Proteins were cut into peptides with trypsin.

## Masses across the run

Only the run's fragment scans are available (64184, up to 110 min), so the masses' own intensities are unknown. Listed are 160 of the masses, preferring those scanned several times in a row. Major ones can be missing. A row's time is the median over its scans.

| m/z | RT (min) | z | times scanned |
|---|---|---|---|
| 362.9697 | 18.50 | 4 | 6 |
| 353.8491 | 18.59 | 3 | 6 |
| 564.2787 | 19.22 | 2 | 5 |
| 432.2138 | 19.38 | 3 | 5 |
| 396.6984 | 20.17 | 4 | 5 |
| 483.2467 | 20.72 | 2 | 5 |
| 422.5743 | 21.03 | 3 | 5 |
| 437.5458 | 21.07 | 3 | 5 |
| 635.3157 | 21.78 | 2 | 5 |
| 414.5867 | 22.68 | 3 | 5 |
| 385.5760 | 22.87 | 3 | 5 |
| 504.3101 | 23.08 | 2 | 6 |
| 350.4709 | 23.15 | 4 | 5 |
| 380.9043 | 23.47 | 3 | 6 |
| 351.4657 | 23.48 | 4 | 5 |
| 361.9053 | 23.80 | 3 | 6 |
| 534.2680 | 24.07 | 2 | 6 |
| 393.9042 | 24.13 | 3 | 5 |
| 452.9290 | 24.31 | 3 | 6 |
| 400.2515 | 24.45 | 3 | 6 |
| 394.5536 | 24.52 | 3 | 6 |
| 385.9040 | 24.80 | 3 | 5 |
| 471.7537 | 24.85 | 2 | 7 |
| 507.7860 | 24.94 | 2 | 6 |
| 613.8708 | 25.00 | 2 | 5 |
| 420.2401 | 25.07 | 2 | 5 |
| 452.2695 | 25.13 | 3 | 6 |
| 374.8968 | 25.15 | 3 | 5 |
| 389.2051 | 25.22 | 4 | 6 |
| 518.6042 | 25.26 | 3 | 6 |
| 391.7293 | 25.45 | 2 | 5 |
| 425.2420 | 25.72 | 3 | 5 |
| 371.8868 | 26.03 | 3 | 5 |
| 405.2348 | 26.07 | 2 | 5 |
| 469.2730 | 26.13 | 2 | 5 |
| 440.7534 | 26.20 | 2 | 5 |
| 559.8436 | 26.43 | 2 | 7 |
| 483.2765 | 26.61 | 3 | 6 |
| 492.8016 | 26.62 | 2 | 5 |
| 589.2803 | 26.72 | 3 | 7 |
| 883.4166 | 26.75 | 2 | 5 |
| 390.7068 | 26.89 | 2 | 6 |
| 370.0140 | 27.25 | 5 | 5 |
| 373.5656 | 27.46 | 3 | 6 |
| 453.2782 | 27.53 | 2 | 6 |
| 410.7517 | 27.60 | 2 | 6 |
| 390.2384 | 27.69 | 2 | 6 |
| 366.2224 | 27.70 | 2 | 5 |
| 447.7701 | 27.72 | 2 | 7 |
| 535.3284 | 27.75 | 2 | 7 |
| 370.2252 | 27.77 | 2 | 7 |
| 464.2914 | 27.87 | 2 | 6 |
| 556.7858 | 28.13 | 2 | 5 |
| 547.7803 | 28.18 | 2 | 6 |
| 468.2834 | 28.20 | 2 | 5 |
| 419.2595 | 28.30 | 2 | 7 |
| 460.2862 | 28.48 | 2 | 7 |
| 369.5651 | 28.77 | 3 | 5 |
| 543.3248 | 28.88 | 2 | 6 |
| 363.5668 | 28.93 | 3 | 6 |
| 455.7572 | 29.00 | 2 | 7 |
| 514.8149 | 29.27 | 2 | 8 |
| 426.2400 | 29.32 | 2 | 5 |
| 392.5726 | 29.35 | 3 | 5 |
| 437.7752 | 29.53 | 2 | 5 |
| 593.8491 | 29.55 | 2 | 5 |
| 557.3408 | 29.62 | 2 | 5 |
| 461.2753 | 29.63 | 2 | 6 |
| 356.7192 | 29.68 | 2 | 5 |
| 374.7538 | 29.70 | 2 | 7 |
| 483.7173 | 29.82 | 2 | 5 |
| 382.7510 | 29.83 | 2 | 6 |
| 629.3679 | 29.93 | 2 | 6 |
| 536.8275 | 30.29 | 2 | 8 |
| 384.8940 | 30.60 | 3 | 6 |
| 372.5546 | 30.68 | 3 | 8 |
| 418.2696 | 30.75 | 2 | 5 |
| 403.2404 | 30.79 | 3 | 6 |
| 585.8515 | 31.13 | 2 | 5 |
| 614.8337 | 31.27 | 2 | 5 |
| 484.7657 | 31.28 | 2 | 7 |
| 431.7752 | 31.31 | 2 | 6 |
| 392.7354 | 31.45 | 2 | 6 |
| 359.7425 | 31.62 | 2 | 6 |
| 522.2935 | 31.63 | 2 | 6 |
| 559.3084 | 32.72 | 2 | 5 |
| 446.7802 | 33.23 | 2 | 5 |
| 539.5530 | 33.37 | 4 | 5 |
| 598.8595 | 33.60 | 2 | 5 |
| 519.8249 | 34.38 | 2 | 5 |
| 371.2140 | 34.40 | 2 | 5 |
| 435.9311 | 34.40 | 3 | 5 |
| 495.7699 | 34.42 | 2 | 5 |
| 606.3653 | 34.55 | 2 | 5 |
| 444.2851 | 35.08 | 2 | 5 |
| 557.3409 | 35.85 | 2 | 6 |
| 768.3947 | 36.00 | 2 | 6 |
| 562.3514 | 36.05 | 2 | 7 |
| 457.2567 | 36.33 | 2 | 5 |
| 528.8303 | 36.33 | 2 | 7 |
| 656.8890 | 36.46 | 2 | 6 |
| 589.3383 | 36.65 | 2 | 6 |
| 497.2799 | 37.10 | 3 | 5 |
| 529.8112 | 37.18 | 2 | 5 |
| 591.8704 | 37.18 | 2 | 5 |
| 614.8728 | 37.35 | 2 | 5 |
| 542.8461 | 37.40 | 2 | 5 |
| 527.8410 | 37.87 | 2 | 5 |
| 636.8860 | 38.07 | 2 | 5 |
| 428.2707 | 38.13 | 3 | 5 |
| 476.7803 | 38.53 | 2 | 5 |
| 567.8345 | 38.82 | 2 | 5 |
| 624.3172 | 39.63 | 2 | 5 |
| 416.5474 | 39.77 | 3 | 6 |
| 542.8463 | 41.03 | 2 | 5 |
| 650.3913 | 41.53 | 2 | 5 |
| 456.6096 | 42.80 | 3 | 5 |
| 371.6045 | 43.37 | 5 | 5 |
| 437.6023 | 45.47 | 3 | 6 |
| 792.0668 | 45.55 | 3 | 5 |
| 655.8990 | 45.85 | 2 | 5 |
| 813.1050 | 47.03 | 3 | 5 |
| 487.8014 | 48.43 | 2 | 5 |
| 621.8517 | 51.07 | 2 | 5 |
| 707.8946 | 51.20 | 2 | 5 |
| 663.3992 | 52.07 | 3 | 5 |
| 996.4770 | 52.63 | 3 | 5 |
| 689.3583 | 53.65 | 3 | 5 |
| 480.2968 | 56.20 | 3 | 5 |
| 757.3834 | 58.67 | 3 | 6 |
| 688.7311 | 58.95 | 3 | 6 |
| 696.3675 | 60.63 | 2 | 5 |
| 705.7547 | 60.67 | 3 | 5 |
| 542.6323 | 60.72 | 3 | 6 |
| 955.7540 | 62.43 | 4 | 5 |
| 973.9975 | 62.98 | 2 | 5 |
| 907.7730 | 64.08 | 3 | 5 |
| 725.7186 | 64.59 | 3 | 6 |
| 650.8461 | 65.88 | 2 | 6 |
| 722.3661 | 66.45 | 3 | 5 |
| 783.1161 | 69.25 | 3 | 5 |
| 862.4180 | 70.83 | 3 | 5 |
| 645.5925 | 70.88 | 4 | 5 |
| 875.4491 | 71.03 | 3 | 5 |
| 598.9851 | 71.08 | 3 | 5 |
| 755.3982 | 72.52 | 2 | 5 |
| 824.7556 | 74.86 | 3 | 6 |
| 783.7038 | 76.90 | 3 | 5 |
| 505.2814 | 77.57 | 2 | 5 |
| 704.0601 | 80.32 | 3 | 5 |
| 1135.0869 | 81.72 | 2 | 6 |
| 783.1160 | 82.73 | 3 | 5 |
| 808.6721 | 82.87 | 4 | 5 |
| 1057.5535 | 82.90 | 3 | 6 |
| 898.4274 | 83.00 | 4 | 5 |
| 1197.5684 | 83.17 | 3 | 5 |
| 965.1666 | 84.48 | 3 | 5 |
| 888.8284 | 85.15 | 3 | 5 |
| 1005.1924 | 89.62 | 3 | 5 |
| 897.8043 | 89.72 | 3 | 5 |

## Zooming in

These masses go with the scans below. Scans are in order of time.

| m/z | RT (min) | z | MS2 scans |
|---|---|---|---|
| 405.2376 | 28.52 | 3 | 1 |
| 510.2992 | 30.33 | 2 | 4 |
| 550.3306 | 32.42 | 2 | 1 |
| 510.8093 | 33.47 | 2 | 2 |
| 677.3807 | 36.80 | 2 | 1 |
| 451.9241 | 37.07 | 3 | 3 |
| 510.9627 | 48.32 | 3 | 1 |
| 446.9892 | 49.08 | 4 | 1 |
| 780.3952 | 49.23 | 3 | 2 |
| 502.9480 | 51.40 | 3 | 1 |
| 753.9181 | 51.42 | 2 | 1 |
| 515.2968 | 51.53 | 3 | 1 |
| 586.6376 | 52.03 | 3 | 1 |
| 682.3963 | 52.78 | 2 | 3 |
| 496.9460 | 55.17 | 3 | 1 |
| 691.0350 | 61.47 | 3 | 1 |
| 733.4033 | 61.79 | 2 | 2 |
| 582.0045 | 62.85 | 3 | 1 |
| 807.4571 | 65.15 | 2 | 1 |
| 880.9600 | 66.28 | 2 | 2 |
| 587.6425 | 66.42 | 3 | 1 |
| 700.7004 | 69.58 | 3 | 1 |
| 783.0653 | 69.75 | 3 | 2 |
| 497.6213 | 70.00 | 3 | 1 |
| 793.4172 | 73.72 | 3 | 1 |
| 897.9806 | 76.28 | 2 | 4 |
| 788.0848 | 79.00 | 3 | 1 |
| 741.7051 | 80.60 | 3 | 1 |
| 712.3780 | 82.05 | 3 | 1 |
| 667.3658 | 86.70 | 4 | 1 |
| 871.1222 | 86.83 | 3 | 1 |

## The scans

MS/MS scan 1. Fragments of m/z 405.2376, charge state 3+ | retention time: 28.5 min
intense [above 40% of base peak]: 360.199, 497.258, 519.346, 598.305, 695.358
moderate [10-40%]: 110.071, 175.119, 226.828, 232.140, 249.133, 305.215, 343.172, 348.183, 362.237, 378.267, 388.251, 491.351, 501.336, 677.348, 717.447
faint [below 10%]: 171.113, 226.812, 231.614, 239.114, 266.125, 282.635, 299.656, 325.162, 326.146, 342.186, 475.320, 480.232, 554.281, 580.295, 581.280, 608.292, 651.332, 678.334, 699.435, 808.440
Best candidate: [TMTpro]-GEIIAGHGR [35%]
Peak labels: imm H (110.071) | y1 (175.119) | y2 (232.140) | y5²⁺ (249.133) | internal-AGH (266.125) | tag ion (305.215) | b1 (362.237) | y5-NH3 (480.232) | y5 (497.258) | b4-H2O (699.435) | b4 (717.447)

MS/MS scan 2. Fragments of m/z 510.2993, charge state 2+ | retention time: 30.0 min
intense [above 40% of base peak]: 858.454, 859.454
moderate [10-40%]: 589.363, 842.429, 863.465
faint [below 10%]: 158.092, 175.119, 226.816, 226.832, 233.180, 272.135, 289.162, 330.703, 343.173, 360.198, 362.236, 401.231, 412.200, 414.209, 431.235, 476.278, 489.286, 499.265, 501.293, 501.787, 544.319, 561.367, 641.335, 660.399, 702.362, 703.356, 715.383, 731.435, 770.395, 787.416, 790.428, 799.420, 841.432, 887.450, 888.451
Best candidate: [TMTpro]-GNLAAGGR [99%]
Peak labels: y1-NH3 (158.092) | y1 (175.119) | y3-NH3 (272.135) | y3 (289.162) | y4-NH3 (343.173) | y4 (360.198) | b1 (362.236) | y5-NH3 (414.209) | y5 (431.235) | b2 (476.278) | parent-H2O²⁺ (501.293) | parent-NH3²⁺ (501.787) | y6 (544.319) | a3 (561.367) | b3 (589.363) | y7-NH3 (641.335) | b4 (660.399) | b5 (731.435)

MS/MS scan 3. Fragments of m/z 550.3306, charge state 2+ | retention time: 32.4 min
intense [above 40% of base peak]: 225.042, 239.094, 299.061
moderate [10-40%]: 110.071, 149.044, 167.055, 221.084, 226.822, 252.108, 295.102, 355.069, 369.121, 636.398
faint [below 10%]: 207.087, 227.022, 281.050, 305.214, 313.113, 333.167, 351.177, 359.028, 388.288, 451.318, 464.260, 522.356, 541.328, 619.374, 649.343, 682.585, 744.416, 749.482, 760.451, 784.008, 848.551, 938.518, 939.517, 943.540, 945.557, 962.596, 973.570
Best candidate: HNVLNAK[TMTpro] [99%]
Peak labels: imm H (110.071) | b2 (252.108) | tag ion (305.214) | b3-H2O (333.167) | b3 (351.177) | y1 (451.318) | b4 (464.260) | y2 (522.356) | parent-H2O²⁺ (541.328) | y3-NH3 (619.374) | y3 (636.398) | b6 (649.343) | y4 (749.482) | y5 (848.551) | y6-NH3 (945.557) | y6 (962.596)

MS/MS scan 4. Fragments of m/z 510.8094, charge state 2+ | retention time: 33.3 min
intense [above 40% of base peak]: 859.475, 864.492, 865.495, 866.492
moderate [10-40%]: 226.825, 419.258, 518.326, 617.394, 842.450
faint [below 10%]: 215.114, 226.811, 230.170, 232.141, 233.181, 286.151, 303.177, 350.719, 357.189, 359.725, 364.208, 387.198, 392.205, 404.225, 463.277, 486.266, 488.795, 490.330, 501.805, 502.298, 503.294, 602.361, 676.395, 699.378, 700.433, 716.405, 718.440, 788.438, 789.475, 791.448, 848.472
Best candidate: [TMTpro]-NVVTAGR [99%]
Peak labels: y2-NH3 (215.114) | y2 (232.141) | y3-NH3 (286.151) | y3 (303.177) | y4-NH3 (387.198) | y4 (404.225) | b1 (419.258) | y5-NH3 (486.266) | a2 (490.330) | parent-H2O²⁺ (501.805) | parent-NH3²⁺ (502.298) | y5 (503.294) | b2 (518.326) | y6 (602.361) | b3 (617.394) | b4-H2O (700.433) | b4 (718.440) | b5 (789.475)

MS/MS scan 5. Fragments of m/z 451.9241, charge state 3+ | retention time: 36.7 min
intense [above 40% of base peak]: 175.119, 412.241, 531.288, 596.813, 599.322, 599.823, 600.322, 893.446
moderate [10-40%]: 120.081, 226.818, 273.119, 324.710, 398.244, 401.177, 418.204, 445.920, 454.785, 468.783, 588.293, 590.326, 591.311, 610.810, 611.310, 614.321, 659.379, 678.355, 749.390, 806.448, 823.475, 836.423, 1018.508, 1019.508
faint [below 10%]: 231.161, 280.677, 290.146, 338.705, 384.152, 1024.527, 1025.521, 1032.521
Best candidate: [TMTpro]-RGSAFIQDR [99%]
Peak labels: imm F (120.081) | y1 (175.119) | b1²⁺ (231.161) | y2-NH3 (273.119) | y2 (290.146) | b4²⁺ (338.705) | y3-NH3 (401.177) | b5²⁺ (412.241) | y3 (418.204) | parent-H2O³⁺ (445.920) | b6²⁺ (468.783) | y4 (531.288) | b8²⁺ (590.326) | b4-NH3 (659.379) | y5 (678.355) | y6 (749.390) | b5-NH3 (806.448) | b5 (823.475) | y7 (836.423) | y8 (893.446)

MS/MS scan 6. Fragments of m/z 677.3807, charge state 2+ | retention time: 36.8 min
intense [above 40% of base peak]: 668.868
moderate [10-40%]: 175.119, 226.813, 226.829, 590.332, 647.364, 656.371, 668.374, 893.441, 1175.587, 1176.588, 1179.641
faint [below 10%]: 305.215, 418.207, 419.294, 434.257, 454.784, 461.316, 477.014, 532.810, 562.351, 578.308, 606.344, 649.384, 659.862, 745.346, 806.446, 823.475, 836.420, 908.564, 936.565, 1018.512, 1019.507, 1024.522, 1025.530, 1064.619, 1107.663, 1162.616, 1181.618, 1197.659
Same neutral mass as scan 5, in a different charge state and at about the same time. Shared peaks include that scan's b5, b8²⁺, y1, y3, y7 and y8.
Best candidate: [TMTpro]-RGSAFIQDR [98%]
Peak labels: y1 (175.119) | tag ion (305.215) | y3 (418.207) | b1 (461.316) | b7²⁺ (532.810) | b8²⁺ (590.332) | parent-H2O²⁺ (668.374) | parent-NH3²⁺ (668.868) | b5-NH3 (806.446) | b5 (823.475) | y7 (836.420) | y8 (893.441) | a6 (908.564) | b6 (936.565) | b7 (1064.619) | b8-NH3 (1162.616) | b8 (1179.641)

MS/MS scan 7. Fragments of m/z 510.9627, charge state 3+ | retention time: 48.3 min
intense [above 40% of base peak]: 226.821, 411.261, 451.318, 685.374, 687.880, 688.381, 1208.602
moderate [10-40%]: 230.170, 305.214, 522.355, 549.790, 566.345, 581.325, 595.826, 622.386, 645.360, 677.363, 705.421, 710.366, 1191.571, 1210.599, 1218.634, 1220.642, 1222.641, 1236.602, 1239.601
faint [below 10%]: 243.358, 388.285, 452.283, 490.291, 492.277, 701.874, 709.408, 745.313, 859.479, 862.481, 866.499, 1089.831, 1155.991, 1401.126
Best candidate: [TMTpro]-FEEVRDK[TMTpro] [85%]
Peak labels: tag ion (305.214) | y4²⁺ (411.261) | y1 (451.318) | b1 (452.283) | y2 (566.345) | b2 (581.325) | y3-NH3 (705.421) | b3 (710.366)

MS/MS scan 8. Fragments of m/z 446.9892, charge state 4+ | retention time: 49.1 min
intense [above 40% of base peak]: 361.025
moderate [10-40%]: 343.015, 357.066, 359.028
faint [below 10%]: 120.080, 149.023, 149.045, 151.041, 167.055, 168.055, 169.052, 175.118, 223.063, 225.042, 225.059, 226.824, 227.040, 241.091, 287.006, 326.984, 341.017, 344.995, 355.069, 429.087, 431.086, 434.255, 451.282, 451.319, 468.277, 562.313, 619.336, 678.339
Best candidate: [TMTpro]-EQGFELVATGHHR [70%]
Peak labels: imm F (120.080) | y1 (175.118) | b1 (434.255) | b2 (562.313) | b3 (619.336) | y6 (678.339)

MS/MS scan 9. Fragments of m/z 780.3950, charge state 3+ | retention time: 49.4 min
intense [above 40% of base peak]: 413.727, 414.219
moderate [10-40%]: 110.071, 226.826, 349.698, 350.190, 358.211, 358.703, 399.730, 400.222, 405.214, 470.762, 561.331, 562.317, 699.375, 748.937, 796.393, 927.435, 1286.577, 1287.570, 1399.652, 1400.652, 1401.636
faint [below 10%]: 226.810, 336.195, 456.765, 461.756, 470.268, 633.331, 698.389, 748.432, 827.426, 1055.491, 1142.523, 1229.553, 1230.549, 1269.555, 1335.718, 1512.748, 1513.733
Best candidate: [TMTpro]-AAN[Deamidated]HQIIGSSQMYATAQSR [80%] or [TMTpro]-AANHQ[Deamidated]IIGSSQMYATAQSR [20%]
Peak labels, taking the likeliest candidate: imm H (110.071) | b4²⁺ (350.190) | b5-H2O²⁺ (405.214) | b5²⁺ (414.219) | b6-H2O²⁺ (461.756) | b6²⁺ (470.762) | b3 (562.317) | y6 (633.331) | b4 (699.375) | y7 (796.393) | b5 (827.426) | y8 (927.435) | y9 (1055.491) | y10 (1142.523) | y11 (1229.553) | y12-NH3 (1269.555) | y12 (1286.577) | y12 M+1 (1287.570) | y13 (1399.652) | y13 M+1 (1400.652) | y14 (1512.748)

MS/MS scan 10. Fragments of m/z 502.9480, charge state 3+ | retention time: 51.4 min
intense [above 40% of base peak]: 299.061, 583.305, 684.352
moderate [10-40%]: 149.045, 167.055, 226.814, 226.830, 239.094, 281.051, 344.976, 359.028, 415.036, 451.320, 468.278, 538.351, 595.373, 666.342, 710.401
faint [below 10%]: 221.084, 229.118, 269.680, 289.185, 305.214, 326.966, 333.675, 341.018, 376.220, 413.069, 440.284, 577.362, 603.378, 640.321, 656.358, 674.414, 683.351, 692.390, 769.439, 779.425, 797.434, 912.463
Best candidate: [TMTpro]-YDTLDGSK[TMTpro] [99%]
Peak labels: internal-LD (229.118) | y2²⁺ (269.680) | y3-H2O²⁺ (289.185) | tag ion (305.214) | a1 (440.284) | y1 (451.320) | b1 (468.278) | y2 (538.351) | y3-H2O (577.362) | b2 (583.305) | y3 (595.373) | a3 (656.358) | b3-H2O (666.342) | b3 (684.352) | y4-H2O (692.390) | y4 (710.401) | a4 (769.439) | b4-H2O (779.425) | b4 (797.434) | b5 (912.463)

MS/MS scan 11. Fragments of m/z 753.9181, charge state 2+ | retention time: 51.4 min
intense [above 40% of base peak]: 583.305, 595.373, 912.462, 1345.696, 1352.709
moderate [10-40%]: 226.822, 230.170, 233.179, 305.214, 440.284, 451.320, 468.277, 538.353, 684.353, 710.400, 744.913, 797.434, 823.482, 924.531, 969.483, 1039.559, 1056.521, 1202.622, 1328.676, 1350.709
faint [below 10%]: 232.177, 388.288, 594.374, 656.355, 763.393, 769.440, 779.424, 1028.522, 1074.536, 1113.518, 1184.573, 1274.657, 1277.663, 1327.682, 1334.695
The same neutral mass as scan 10, at another charge and at about the same time. Recurring here: scan 10's b2, b3, b4, b5, y1, y2, y3 and y4.
Best candidate: [TMTpro]-YDTLDGSK[TMTpro] [99%]
Peak labels: tag ion (305.214) | a1 (440.284) | y1 (451.320) | b1 (468.277) | y2 (538.353) | b2 (583.305) | y3 (595.373) | a3 (656.355) | b3 (684.353) | y4 (710.400) | parent-H2O²⁺ (744.913) | a4 (769.440) | b4-H2O (779.424) | b4 (797.434) | y5 (823.482) | b5 (912.462) | y6 (924.531) | b6 (969.483) | a7 (1028.522) | y7 (1039.559) | b7 (1056.521)

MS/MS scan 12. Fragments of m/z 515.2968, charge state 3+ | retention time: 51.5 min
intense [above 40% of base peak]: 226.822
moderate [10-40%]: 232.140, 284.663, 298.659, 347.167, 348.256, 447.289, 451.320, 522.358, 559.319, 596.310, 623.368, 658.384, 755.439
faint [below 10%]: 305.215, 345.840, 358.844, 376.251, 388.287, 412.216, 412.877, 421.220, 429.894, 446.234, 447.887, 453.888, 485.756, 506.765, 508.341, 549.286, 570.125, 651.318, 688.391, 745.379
Best candidate: [TMTpro]-AAPSGTPVLVN[Deamidated]GR [99%]
Peak labels: y2 (232.140) | tag ion (305.215) | y3 (347.167) | a1 (348.256) | b1 (376.251) | y4 (446.234) | b2 (447.289) | y5 (559.319) | y6 (658.384) | b5 (688.391) | y7 (755.439)

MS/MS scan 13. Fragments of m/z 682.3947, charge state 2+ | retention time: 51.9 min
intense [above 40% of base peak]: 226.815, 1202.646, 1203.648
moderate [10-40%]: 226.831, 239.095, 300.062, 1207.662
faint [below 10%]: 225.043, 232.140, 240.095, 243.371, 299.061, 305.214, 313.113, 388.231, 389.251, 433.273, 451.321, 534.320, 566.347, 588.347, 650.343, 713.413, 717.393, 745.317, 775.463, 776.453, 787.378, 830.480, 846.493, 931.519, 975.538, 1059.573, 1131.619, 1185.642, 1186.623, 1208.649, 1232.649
Best candidate: [TMTpro]-QTLQAQ[Deamidated]LTR [45%] or [TMTpro]-QTLQ[Deamidated]AQLTR [25%]
Peak labels, taking the likeliest candidate: tag ion (305.214) | y3 (389.251) | b1 (433.273) | b2 (534.320) | y6 (717.393) | b4 (775.463) | y7 (830.480) | b5 (846.493) | y8 (931.519) | b6 (975.538)

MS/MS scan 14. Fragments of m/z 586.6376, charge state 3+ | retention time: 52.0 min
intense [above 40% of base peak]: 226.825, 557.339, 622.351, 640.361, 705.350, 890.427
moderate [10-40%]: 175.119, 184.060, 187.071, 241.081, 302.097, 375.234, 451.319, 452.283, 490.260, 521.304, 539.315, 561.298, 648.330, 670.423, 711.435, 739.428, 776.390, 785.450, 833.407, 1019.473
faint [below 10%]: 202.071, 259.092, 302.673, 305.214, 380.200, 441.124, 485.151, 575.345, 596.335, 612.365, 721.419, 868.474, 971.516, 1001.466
Best candidate: [TMTpro]-FSTVQ[Deamidated]GGAGSADTVR [99%]
Peak labels: y1 (175.119) | internal-Q[Deamidated]G (187.071) | tag ion (305.214) | y3 (375.234) | b1 (452.283) | y4 (490.260) | b2-H2O (521.304) | b2 (539.315) | y5 (561.298) | a3 (612.365) | b3-H2O (622.351) | b3 (640.361) | y6 (648.330) | y7 (705.350) | a4 (711.435) | b4-H2O (721.419) | b4 (739.428) | y8 (776.390) | y9 (833.407) | b5 (868.474) | y10 (890.427) | y11-H2O (1001.466) | y11 (1019.473)

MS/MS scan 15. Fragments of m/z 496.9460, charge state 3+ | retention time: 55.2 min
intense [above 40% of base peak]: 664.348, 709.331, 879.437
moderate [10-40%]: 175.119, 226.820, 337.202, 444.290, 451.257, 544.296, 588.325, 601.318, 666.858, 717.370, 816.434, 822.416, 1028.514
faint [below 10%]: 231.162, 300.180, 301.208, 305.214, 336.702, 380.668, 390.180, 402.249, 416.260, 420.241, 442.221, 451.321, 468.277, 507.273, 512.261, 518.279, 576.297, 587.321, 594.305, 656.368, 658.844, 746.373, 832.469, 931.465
Best candidate: [TMTpro]-RPDVEWNLR [99%]
Peak labels: y1 (175.119) | b1²⁺ (231.162) | tag ion (305.214) | b3²⁺ (337.202) | y3 (402.249) | b5²⁺ (451.257) | b6²⁺ (544.296) | y4 (588.325) | b7²⁺ (601.318) | b3-NH3 (656.368) | y5 (717.370) | y6 (816.434) | y7 (931.465) | y8 (1028.514)

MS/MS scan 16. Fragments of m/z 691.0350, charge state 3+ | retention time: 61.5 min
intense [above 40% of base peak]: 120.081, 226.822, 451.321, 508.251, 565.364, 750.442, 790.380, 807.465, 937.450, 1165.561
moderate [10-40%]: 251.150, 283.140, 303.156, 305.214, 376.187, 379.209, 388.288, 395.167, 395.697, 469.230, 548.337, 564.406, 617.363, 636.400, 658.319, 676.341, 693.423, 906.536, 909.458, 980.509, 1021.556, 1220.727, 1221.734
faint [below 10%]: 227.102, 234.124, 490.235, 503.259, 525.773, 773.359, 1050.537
Best candidate: LHGAEPANFLDVGGGANK[TMTpro] [99%]
Peak labels: imm F (120.081) | internal-EP (227.102) | b2 (251.150) | internal-PAN (283.140) | b6²⁺ (303.156) | tag ion (305.214) | internal-FLD (376.187) | b4 (379.209) | internal-HGAE (395.167) | b8²⁺ (395.697) | y1 (451.321) | b9²⁺ (469.230) | b5 (508.251) | b10²⁺ (525.773) | y2-NH3 (548.337) | y2 (565.364) | y3 (636.400) | internal-PANFLD (658.319) | b7 (676.341) | y4 (693.423) | y5 (750.442) | b8-NH3 (773.359) | b8 (790.380) | y6 (807.465) | y7 (906.536) | a9 (909.458) | b9 (937.450) | y8 (1021.556) | b10 (1050.537) | b11 (1165.561)

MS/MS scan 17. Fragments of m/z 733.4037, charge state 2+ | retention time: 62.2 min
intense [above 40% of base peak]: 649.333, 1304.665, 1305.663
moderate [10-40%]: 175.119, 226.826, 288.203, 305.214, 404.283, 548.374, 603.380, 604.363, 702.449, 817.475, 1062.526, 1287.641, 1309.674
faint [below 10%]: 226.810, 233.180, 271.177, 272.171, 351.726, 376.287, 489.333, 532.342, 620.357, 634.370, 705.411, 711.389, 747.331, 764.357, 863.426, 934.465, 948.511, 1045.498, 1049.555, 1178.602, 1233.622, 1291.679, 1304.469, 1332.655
Best candidate: [TMTpro]-VQAVDMTELR [99%]
Peak labels: y1 (175.119) | y2-NH3 (271.177) | y2 (288.203) | tag ion (305.214) | a1 (376.287) | b1 (404.283) | b2 (532.342) | b3 (603.380) | y5 (649.333) | b4 (702.449) | y6-NH3 (747.331) | y6 (764.357) | b5 (817.475) | y7 (863.426) | y8 (934.465) | b6 (948.511) | y9-NH3 (1045.498) | b7 (1049.555) | y9 (1062.526) | b8 (1178.602) | b9 (1291.679)

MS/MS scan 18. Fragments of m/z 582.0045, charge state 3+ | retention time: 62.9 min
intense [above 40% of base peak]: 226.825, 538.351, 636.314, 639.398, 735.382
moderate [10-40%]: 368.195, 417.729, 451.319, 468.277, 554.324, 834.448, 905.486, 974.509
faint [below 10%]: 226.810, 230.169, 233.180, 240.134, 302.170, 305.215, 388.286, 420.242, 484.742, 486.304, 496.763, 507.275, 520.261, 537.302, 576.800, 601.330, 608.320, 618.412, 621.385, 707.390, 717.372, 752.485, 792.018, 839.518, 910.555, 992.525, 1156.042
Best candidate: [TMTpro]-DSEVVASITSK[TMTpro] [99%]
Peak labels: internal-SIT (302.170) | tag ion (305.215) | b1 (420.242) | y1 (451.319) | b2 (507.275) | y2 (538.351) | a3 (608.320) | y3-H2O (621.385) | b3 (636.314) | y3 (639.398) | a4 (707.390) | b4-H2O (717.372) | b4 (735.382) | y4 (752.485) | b5 (834.448) | y5 (839.518) | b6 (905.486) | y6 (910.555) | b7-H2O (974.509) | b7 (992.525)

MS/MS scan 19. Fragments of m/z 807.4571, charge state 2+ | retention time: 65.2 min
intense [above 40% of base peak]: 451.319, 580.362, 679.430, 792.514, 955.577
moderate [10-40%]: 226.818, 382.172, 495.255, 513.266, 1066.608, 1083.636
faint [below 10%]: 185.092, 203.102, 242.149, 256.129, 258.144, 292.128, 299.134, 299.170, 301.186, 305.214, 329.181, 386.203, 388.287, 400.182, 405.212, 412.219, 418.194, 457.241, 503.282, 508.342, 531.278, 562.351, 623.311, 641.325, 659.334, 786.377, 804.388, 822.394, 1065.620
Best candidate: TTASGLQYIVEK[TMTpro] [99%]
Peak labels: b2-H2O (185.092) | b2 (203.102) | internal-LQ (242.149) | b3-H2O (256.129) | internal-SGL (258.144) | internal-QY (292.128) | internal-GLQ (299.170) | tag ion (305.214) | internal-ASGL (329.181) | internal-SGLQ (386.203) | b5-H2O (400.182) | internal-LQY (405.212) | b5 (418.194) | y1 (451.319) | a6 (503.282) | b6-H2O (513.266) | b6 (531.278) | y2-H2O (562.351) | y2 (580.362) | b7-H2O (641.325) | b7 (659.334) | y3 (679.430) | y4 (792.514) | b8-H2O (804.388) | b8 (822.394) | y5 (955.577) | y6-H2O (1065.620) | y6-NH3 (1066.608) | y6 (1083.636)

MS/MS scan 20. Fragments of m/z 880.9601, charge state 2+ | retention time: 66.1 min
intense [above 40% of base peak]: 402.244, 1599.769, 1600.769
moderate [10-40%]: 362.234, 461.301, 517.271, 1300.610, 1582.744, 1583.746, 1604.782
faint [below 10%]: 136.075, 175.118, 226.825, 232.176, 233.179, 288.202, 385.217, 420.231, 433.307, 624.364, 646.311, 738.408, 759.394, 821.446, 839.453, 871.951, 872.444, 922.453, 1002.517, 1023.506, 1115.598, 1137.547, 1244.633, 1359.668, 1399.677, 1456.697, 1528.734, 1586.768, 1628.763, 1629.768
Best candidate: [TMTpro]-GVYNTYIEDNLR [99%]
Peak labels: imm Y (136.075) | y1 (175.118) | y2 (288.202) | b1 (362.234) | y3-NH3 (385.217) | y3 (402.244) | a2 (433.307) | b2 (461.301) | y4 (517.271) | b3 (624.364) | y5 (646.311) | b4 (738.408) | y6 (759.394) | b5-H2O (821.446) | b5 (839.453) | parent-H2O²⁺ (871.951) | parent-NH3²⁺ (872.444) | y7 (922.453) | b6 (1002.517) | y8 (1023.506) | b7 (1115.598) | y9 (1137.547) | b8 (1244.633) | y10 (1300.610) | b9 (1359.668) | y11 (1399.677)

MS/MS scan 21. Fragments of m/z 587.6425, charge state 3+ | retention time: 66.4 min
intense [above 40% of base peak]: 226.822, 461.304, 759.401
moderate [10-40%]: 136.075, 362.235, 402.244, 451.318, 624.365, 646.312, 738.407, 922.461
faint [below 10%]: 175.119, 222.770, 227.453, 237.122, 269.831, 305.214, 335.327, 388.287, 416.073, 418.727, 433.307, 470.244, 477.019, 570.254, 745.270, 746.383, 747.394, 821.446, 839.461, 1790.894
Same neutral mass as scan 20, at another charge and at about the same time. Shared peaks include that scan's b3, b4, b5, y1, y3, y5, y6 and y7.
Best candidate: [TMTpro]-GVYNTYIEDNLR [99%]
Peak labels: imm Y (136.075) | y1 (175.119) | tag ion (305.214) | b1 (362.235) | y3 (402.244) | a2 (433.307) | b2 (461.304) | b3 (624.365) | y5 (646.312) | b4 (738.407) | y6 (759.401) | b5-H2O (821.446) | b5 (839.461) | y7 (922.461)

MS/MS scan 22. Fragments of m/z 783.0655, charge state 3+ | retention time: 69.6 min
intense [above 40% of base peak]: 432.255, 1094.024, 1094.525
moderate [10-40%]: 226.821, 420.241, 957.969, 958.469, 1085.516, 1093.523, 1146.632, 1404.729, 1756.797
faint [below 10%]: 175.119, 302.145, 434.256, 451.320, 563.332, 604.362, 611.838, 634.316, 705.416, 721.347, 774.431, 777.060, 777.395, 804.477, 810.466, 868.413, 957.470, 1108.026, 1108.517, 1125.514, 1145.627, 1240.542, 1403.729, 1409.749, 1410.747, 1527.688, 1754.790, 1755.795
Best candidate: [TMTpro]-EGLTVFRDQEFSSDLGSR [99%]
Peak labels: y1 (175.119) | y3-NH3 (302.145) | y4 (432.255) | b1 (434.256) | b3 (604.362) | b8²⁺ (611.838) | y6 (634.316) | b4 (705.416) | y7 (721.347) | parent-H2O³⁺ (777.060) | parent-NH3³⁺ (777.395) | b5 (804.477) | y8 (868.413) | y17²⁺ (957.470) | y17²⁺ M+1 (957.969) | b14²⁺ (958.469) | y10 (1125.514) | y11 (1240.542)

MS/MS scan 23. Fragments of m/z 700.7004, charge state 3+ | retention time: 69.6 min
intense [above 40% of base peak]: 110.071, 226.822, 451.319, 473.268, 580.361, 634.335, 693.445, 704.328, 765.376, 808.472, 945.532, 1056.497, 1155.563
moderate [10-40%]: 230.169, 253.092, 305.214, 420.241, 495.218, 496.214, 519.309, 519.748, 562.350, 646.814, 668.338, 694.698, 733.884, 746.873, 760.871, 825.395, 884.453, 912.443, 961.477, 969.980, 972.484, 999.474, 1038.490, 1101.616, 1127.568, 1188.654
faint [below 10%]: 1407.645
Best candidate: [TMTpro]-DVDMFSGVHDIEK[TMTpro] [99%]
Peak labels: imm H (110.071) | internal-HD (253.092) | tag ion (305.214) | b1 (420.241) | y1 (451.319) | y5²⁺ (473.268) | internal-HDIE (495.218) | b2 (519.309) | y2-H2O (562.350) | y2 (580.361) | b3 (634.335) | b9²⁺ (646.814) | y3 (693.445) | parent-H2O³⁺ (694.698) | b10²⁺ (704.328) | y10²⁺ (733.884) | b11²⁺ (760.871) | b4 (765.376) | y4 (808.472) | b12²⁺ (825.395) | a5 (884.453) | b5 (912.443) | y5 (945.532) | b6 (999.474) | b7-H2O (1038.490) | b7 (1056.497) | y7 (1101.616) | a8 (1127.568) | b8 (1155.563) | y8 (1188.654) | b10 (1407.645)

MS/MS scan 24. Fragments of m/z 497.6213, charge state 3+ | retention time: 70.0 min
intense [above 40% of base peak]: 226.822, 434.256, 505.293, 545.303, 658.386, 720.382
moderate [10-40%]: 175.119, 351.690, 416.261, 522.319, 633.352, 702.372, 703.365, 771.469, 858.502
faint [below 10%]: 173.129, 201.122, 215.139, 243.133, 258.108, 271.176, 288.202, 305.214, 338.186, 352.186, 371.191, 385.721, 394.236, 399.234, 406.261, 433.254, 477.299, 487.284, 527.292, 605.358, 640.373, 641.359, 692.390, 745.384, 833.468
Best candidate: [TMTpro]-EAQSLLEQIR [99%]
Peak labels: internal-SL-CO (173.129) | y1 (175.119) | internal-SL (201.122) | internal-LE-CO (215.139) | internal-LE (243.133) | internal-EQ (258.108) | y2-NH3 (271.176) | y2 (288.202) | tag ion (305.214) | internal-LEQ (371.191) | y3-NH3 (399.234) | a1 (406.261) | y3 (416.261) | b1 (434.256) | a2 (477.299) | b2-H2O (487.284) | b2 (505.293) | y4-H2O (527.292) | y4 (545.303) | a3 (605.358) | b3 (633.352) | y5-H2O (640.373) | y5-NH3 (641.359) | y5 (658.386) | a4 (692.390) | b4-H2O (702.372) | b4 (720.382) | y6 (771.469) | b5 (833.468) | y7 (858.502)

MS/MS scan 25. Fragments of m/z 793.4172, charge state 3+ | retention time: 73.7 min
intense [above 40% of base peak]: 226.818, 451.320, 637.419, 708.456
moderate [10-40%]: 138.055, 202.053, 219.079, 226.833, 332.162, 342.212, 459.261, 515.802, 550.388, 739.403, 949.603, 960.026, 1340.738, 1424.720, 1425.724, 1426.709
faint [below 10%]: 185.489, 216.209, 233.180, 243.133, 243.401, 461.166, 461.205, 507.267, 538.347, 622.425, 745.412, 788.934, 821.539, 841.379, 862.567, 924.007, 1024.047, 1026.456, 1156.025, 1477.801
Best candidate: AM[Oxidation]IEAGAAAVHFEDQLASVK[TMTpro] [99%]
Peak labels: b2 (219.079) | internal-IE (243.133) | b3 (332.162) | y1 (451.320) | b4 (461.205) | y2 (550.388) | y3 (637.419) | y4 (708.456) | y10²⁺ (739.403) | y11²⁺ (788.934) | y5 (821.539) | y15²⁺ (924.007) | y6 (949.603) | y17²⁺ (1024.047) | y9 (1340.738) | y10 (1477.801)

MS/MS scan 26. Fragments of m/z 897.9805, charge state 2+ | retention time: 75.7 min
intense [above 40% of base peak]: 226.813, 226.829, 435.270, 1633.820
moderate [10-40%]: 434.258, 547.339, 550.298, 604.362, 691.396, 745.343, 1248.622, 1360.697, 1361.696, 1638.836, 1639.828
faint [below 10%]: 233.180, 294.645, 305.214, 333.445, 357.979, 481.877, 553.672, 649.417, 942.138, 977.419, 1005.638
Best candidate: [TMTpro]-ELGSPTLNEN[Deamidated]LFR [99%]
Peak labels: tag ion (305.214) | b1 (434.258) | y3 (435.270) | b2 (547.339) | y4 (550.298) | b3 (604.362) | b4 (691.396) | y11 (1248.622) | b10 (1360.697) | y12 (1361.696)

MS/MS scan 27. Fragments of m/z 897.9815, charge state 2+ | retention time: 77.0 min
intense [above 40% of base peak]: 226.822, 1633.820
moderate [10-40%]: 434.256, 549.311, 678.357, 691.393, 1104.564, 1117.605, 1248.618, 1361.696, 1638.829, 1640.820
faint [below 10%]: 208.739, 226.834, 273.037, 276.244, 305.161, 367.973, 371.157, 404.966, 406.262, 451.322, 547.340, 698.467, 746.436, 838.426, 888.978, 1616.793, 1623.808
The same precursor as scan 26. A modification may sit on another residue here, which would move the fragments between the two sites. The peaks in common include scan 26's b1, b2, b4, y11 and y12.
Best candidate: [TMTpro]-ELGSPTLN[Deamidated]ENLFR [85%]
Peak labels: y2-NH3 (305.161) | a1 (406.262) | b1 (434.256) | b2 (547.340) | y4 (549.311) | y5 (678.357) | b4 (691.393) | parent-H2O²⁺ (888.978) | y9 (1104.564) | b8 (1117.605) | y11 (1248.618) | y12 (1361.696)

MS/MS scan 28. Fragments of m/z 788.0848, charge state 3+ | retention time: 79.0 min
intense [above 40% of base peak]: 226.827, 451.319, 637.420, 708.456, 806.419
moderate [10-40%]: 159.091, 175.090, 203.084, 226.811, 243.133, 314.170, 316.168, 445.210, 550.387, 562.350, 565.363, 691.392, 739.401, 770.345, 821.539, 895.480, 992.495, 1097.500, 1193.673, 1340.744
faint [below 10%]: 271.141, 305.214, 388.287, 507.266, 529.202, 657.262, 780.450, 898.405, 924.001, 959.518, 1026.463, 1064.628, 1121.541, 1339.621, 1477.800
Against scan 25, this peptide measures about 16.00 Da lighter. Shared peaks include scan 25's y2, y3, y4, y5, y9, y10, y10²⁺ and y15²⁺. Moved by the same mass: that scan's b2 to 203.084, b3 to 316.168, b4 to 445.210.
Best candidate: AMIEAGAAAVHFEDQLASVK[TMTpro] [99%]
Peak labels: a2 (175.090) | b2 (203.084) | internal-IE (243.133) | internal-AGAA (271.141) | tag ion (305.214) | internal-IEA (314.170) | b3 (316.168) | b4 (445.210) | y1 (451.319) | internal-HFED (529.202) | y2 (550.387) | y3 (637.420) | y4 (708.456) | y10²⁺ (739.401) | y5 (821.539) | y15²⁺ (924.001) | y16²⁺ (959.518) | y7 (1064.628) | y8 (1193.673) | y9 (1340.744) | y10 (1477.800)

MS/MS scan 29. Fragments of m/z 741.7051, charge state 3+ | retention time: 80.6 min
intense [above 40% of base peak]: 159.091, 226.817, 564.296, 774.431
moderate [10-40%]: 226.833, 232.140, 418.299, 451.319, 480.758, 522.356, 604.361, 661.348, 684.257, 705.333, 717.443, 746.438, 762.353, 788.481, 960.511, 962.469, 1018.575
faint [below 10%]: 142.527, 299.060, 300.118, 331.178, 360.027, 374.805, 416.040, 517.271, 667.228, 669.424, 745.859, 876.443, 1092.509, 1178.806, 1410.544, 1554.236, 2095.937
Best candidate: [TMTpro]-SGDPIWATESIGGMGLDGR [99%]
Peak labels: imm W (159.091) | y2 (232.140) | y5 (517.271) | b3 (564.296) | b4 (661.348) | y7 (705.333) | a5 (746.438) | y8 (762.353) | b5 (774.431) | b6 (960.511) | y10 (962.469)

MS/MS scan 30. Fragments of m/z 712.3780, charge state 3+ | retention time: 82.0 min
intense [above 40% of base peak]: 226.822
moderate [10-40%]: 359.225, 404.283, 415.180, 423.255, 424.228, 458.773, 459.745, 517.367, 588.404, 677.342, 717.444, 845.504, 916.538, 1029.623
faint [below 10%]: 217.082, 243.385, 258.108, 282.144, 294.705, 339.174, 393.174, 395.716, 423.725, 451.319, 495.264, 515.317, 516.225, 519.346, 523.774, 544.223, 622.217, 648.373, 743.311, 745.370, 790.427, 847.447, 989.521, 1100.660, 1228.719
Best candidate: [TMTpro]-VLAEQALAQPTTDELMT [99%]
Peak labels: b1 (404.283) | internal-PTTD (415.180) | b2 (517.367) | internal-PTTDE (544.223) | b3 (588.404) | b4 (717.444) | b5 (845.504) | b6 (916.538) | b7 (1029.623) | b8 (1100.660) | b9 (1228.719)

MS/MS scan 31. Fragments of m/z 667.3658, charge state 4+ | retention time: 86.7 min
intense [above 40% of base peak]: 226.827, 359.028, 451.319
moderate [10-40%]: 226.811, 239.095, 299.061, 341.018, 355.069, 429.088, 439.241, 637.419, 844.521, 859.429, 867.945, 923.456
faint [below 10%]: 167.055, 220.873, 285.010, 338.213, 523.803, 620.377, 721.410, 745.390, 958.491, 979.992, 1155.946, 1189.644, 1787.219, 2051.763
Against scan 28, this peptide measures about 304.20 Da heavier. The peaks in common include that scan's y1 and y3. Moved by the same mass: that scan's b3 to 620.377.
Best candidate: [TMTpro]-AMIEAGAAAVHFEDQLASVK[TMTpro] [90%]
Peak labels: y1 (451.319) | y7-H2O²⁺ (523.803) | b3 (620.377) | y3 (637.419) | b14²⁺ (859.429) | b15²⁺ (923.456) | b16²⁺ (979.992) | b10 (1189.644)

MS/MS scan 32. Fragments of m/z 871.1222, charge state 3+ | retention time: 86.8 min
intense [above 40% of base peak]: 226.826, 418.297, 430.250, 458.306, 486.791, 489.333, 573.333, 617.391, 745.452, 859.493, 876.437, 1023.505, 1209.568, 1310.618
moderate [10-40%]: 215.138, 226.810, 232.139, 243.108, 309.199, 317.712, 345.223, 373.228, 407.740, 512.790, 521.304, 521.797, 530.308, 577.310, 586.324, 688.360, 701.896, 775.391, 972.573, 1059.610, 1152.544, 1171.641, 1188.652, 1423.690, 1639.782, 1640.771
Best candidate: [TMTpro]-LAQQNLSEITGEFTSDDLLGR [99%]
Peak labels: internal-IT (215.138) | y2 (232.139) | internal-QN (243.108) | y3 (345.223) | b1 (418.297) | y4 (458.306) | b2 (489.333) | y5 (573.333) | b3 (617.391) | y6 (688.360) | b4 (745.452) | y7 (775.391) | b5 (859.493) | y8 (876.437) | b6 (972.573) | y9 (1023.505) | b7 (1059.610) | y10 (1152.544) | b8 (1188.652) | y11 (1209.568) | y12 (1310.618) | y13 (1423.690) | y15 (1639.782)

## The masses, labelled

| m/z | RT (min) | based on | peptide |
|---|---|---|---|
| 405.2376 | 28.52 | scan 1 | [TMTpro]-GEIIAGHGR (only a guess) |
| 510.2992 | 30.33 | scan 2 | [TMTpro]-GNLAAGGR |
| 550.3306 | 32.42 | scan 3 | HNVLNAK[TMTpro] |
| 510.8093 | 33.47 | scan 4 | [TMTpro]-NVVTAGR |
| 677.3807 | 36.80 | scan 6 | [TMTpro]-RGSAFIQDR |
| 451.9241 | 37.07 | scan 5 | [TMTpro]-RGSAFIQDR |
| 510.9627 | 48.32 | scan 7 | [TMTpro]-FEEVRDK[TMTpro] |
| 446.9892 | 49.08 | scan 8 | [TMTpro]-EQGFELVATGHHR (uncertain) |
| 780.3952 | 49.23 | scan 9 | [TMTpro]-AAN[Deamidated]HQIIGSSQMYATAQSR (site uncertain) |
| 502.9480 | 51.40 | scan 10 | [TMTpro]-YDTLDGSK[TMTpro] |
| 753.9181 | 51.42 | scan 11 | [TMTpro]-YDTLDGSK[TMTpro] |
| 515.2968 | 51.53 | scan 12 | [TMTpro]-AAPSGTPVLVN[Deamidated]GR |
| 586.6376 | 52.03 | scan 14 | [TMTpro]-FSTVQ[Deamidated]GGAGSADTVR |
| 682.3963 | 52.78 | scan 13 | [TMTpro]-QTLQAQ[Deamidated]LTR (only a guess) |
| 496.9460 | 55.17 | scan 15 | [TMTpro]-RPDVEWNLR |
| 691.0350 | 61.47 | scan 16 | LHGAEPANFLDVGGGANK[TMTpro] |
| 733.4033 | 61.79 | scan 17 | [TMTpro]-VQAVDMTELR |
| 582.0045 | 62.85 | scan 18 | [TMTpro]-DSEVVASITSK[TMTpro] |
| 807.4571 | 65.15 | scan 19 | TTASGLQYIVEK[TMTpro] |
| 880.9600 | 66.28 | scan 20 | [TMTpro]-GVYNTYIEDNLR |
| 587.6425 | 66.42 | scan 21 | [TMTpro]-GVYNTYIEDNLR |
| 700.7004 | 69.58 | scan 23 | [TMTpro]-DVDMFSGVHDIEK[TMTpro] |
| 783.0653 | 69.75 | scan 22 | [TMTpro]-EGLTVFRDQEFSSDLGSR |
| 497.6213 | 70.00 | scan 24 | [TMTpro]-EAQSLLEQIR |
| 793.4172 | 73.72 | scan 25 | AM[Oxidation]IEAGAAAVHFEDQLASVK[TMTpro] |
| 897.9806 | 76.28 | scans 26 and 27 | [TMTpro]-ELGSPTLNEN[Deamidated]LFR |
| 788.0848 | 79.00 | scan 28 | AMIEAGAAAVHFEDQLASVK[TMTpro] |
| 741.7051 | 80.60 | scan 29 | [TMTpro]-SGDPIWATESIGGMGLDGR |
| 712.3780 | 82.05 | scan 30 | [TMTpro]-VLAEQALAQPTTDELMT |
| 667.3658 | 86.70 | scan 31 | [TMTpro]-AMIEAGAAAVHFEDQLASVK[TMTpro] |
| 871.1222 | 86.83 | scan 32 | [TMTpro]-LAQQNLSEITGEFTSDDLLGR |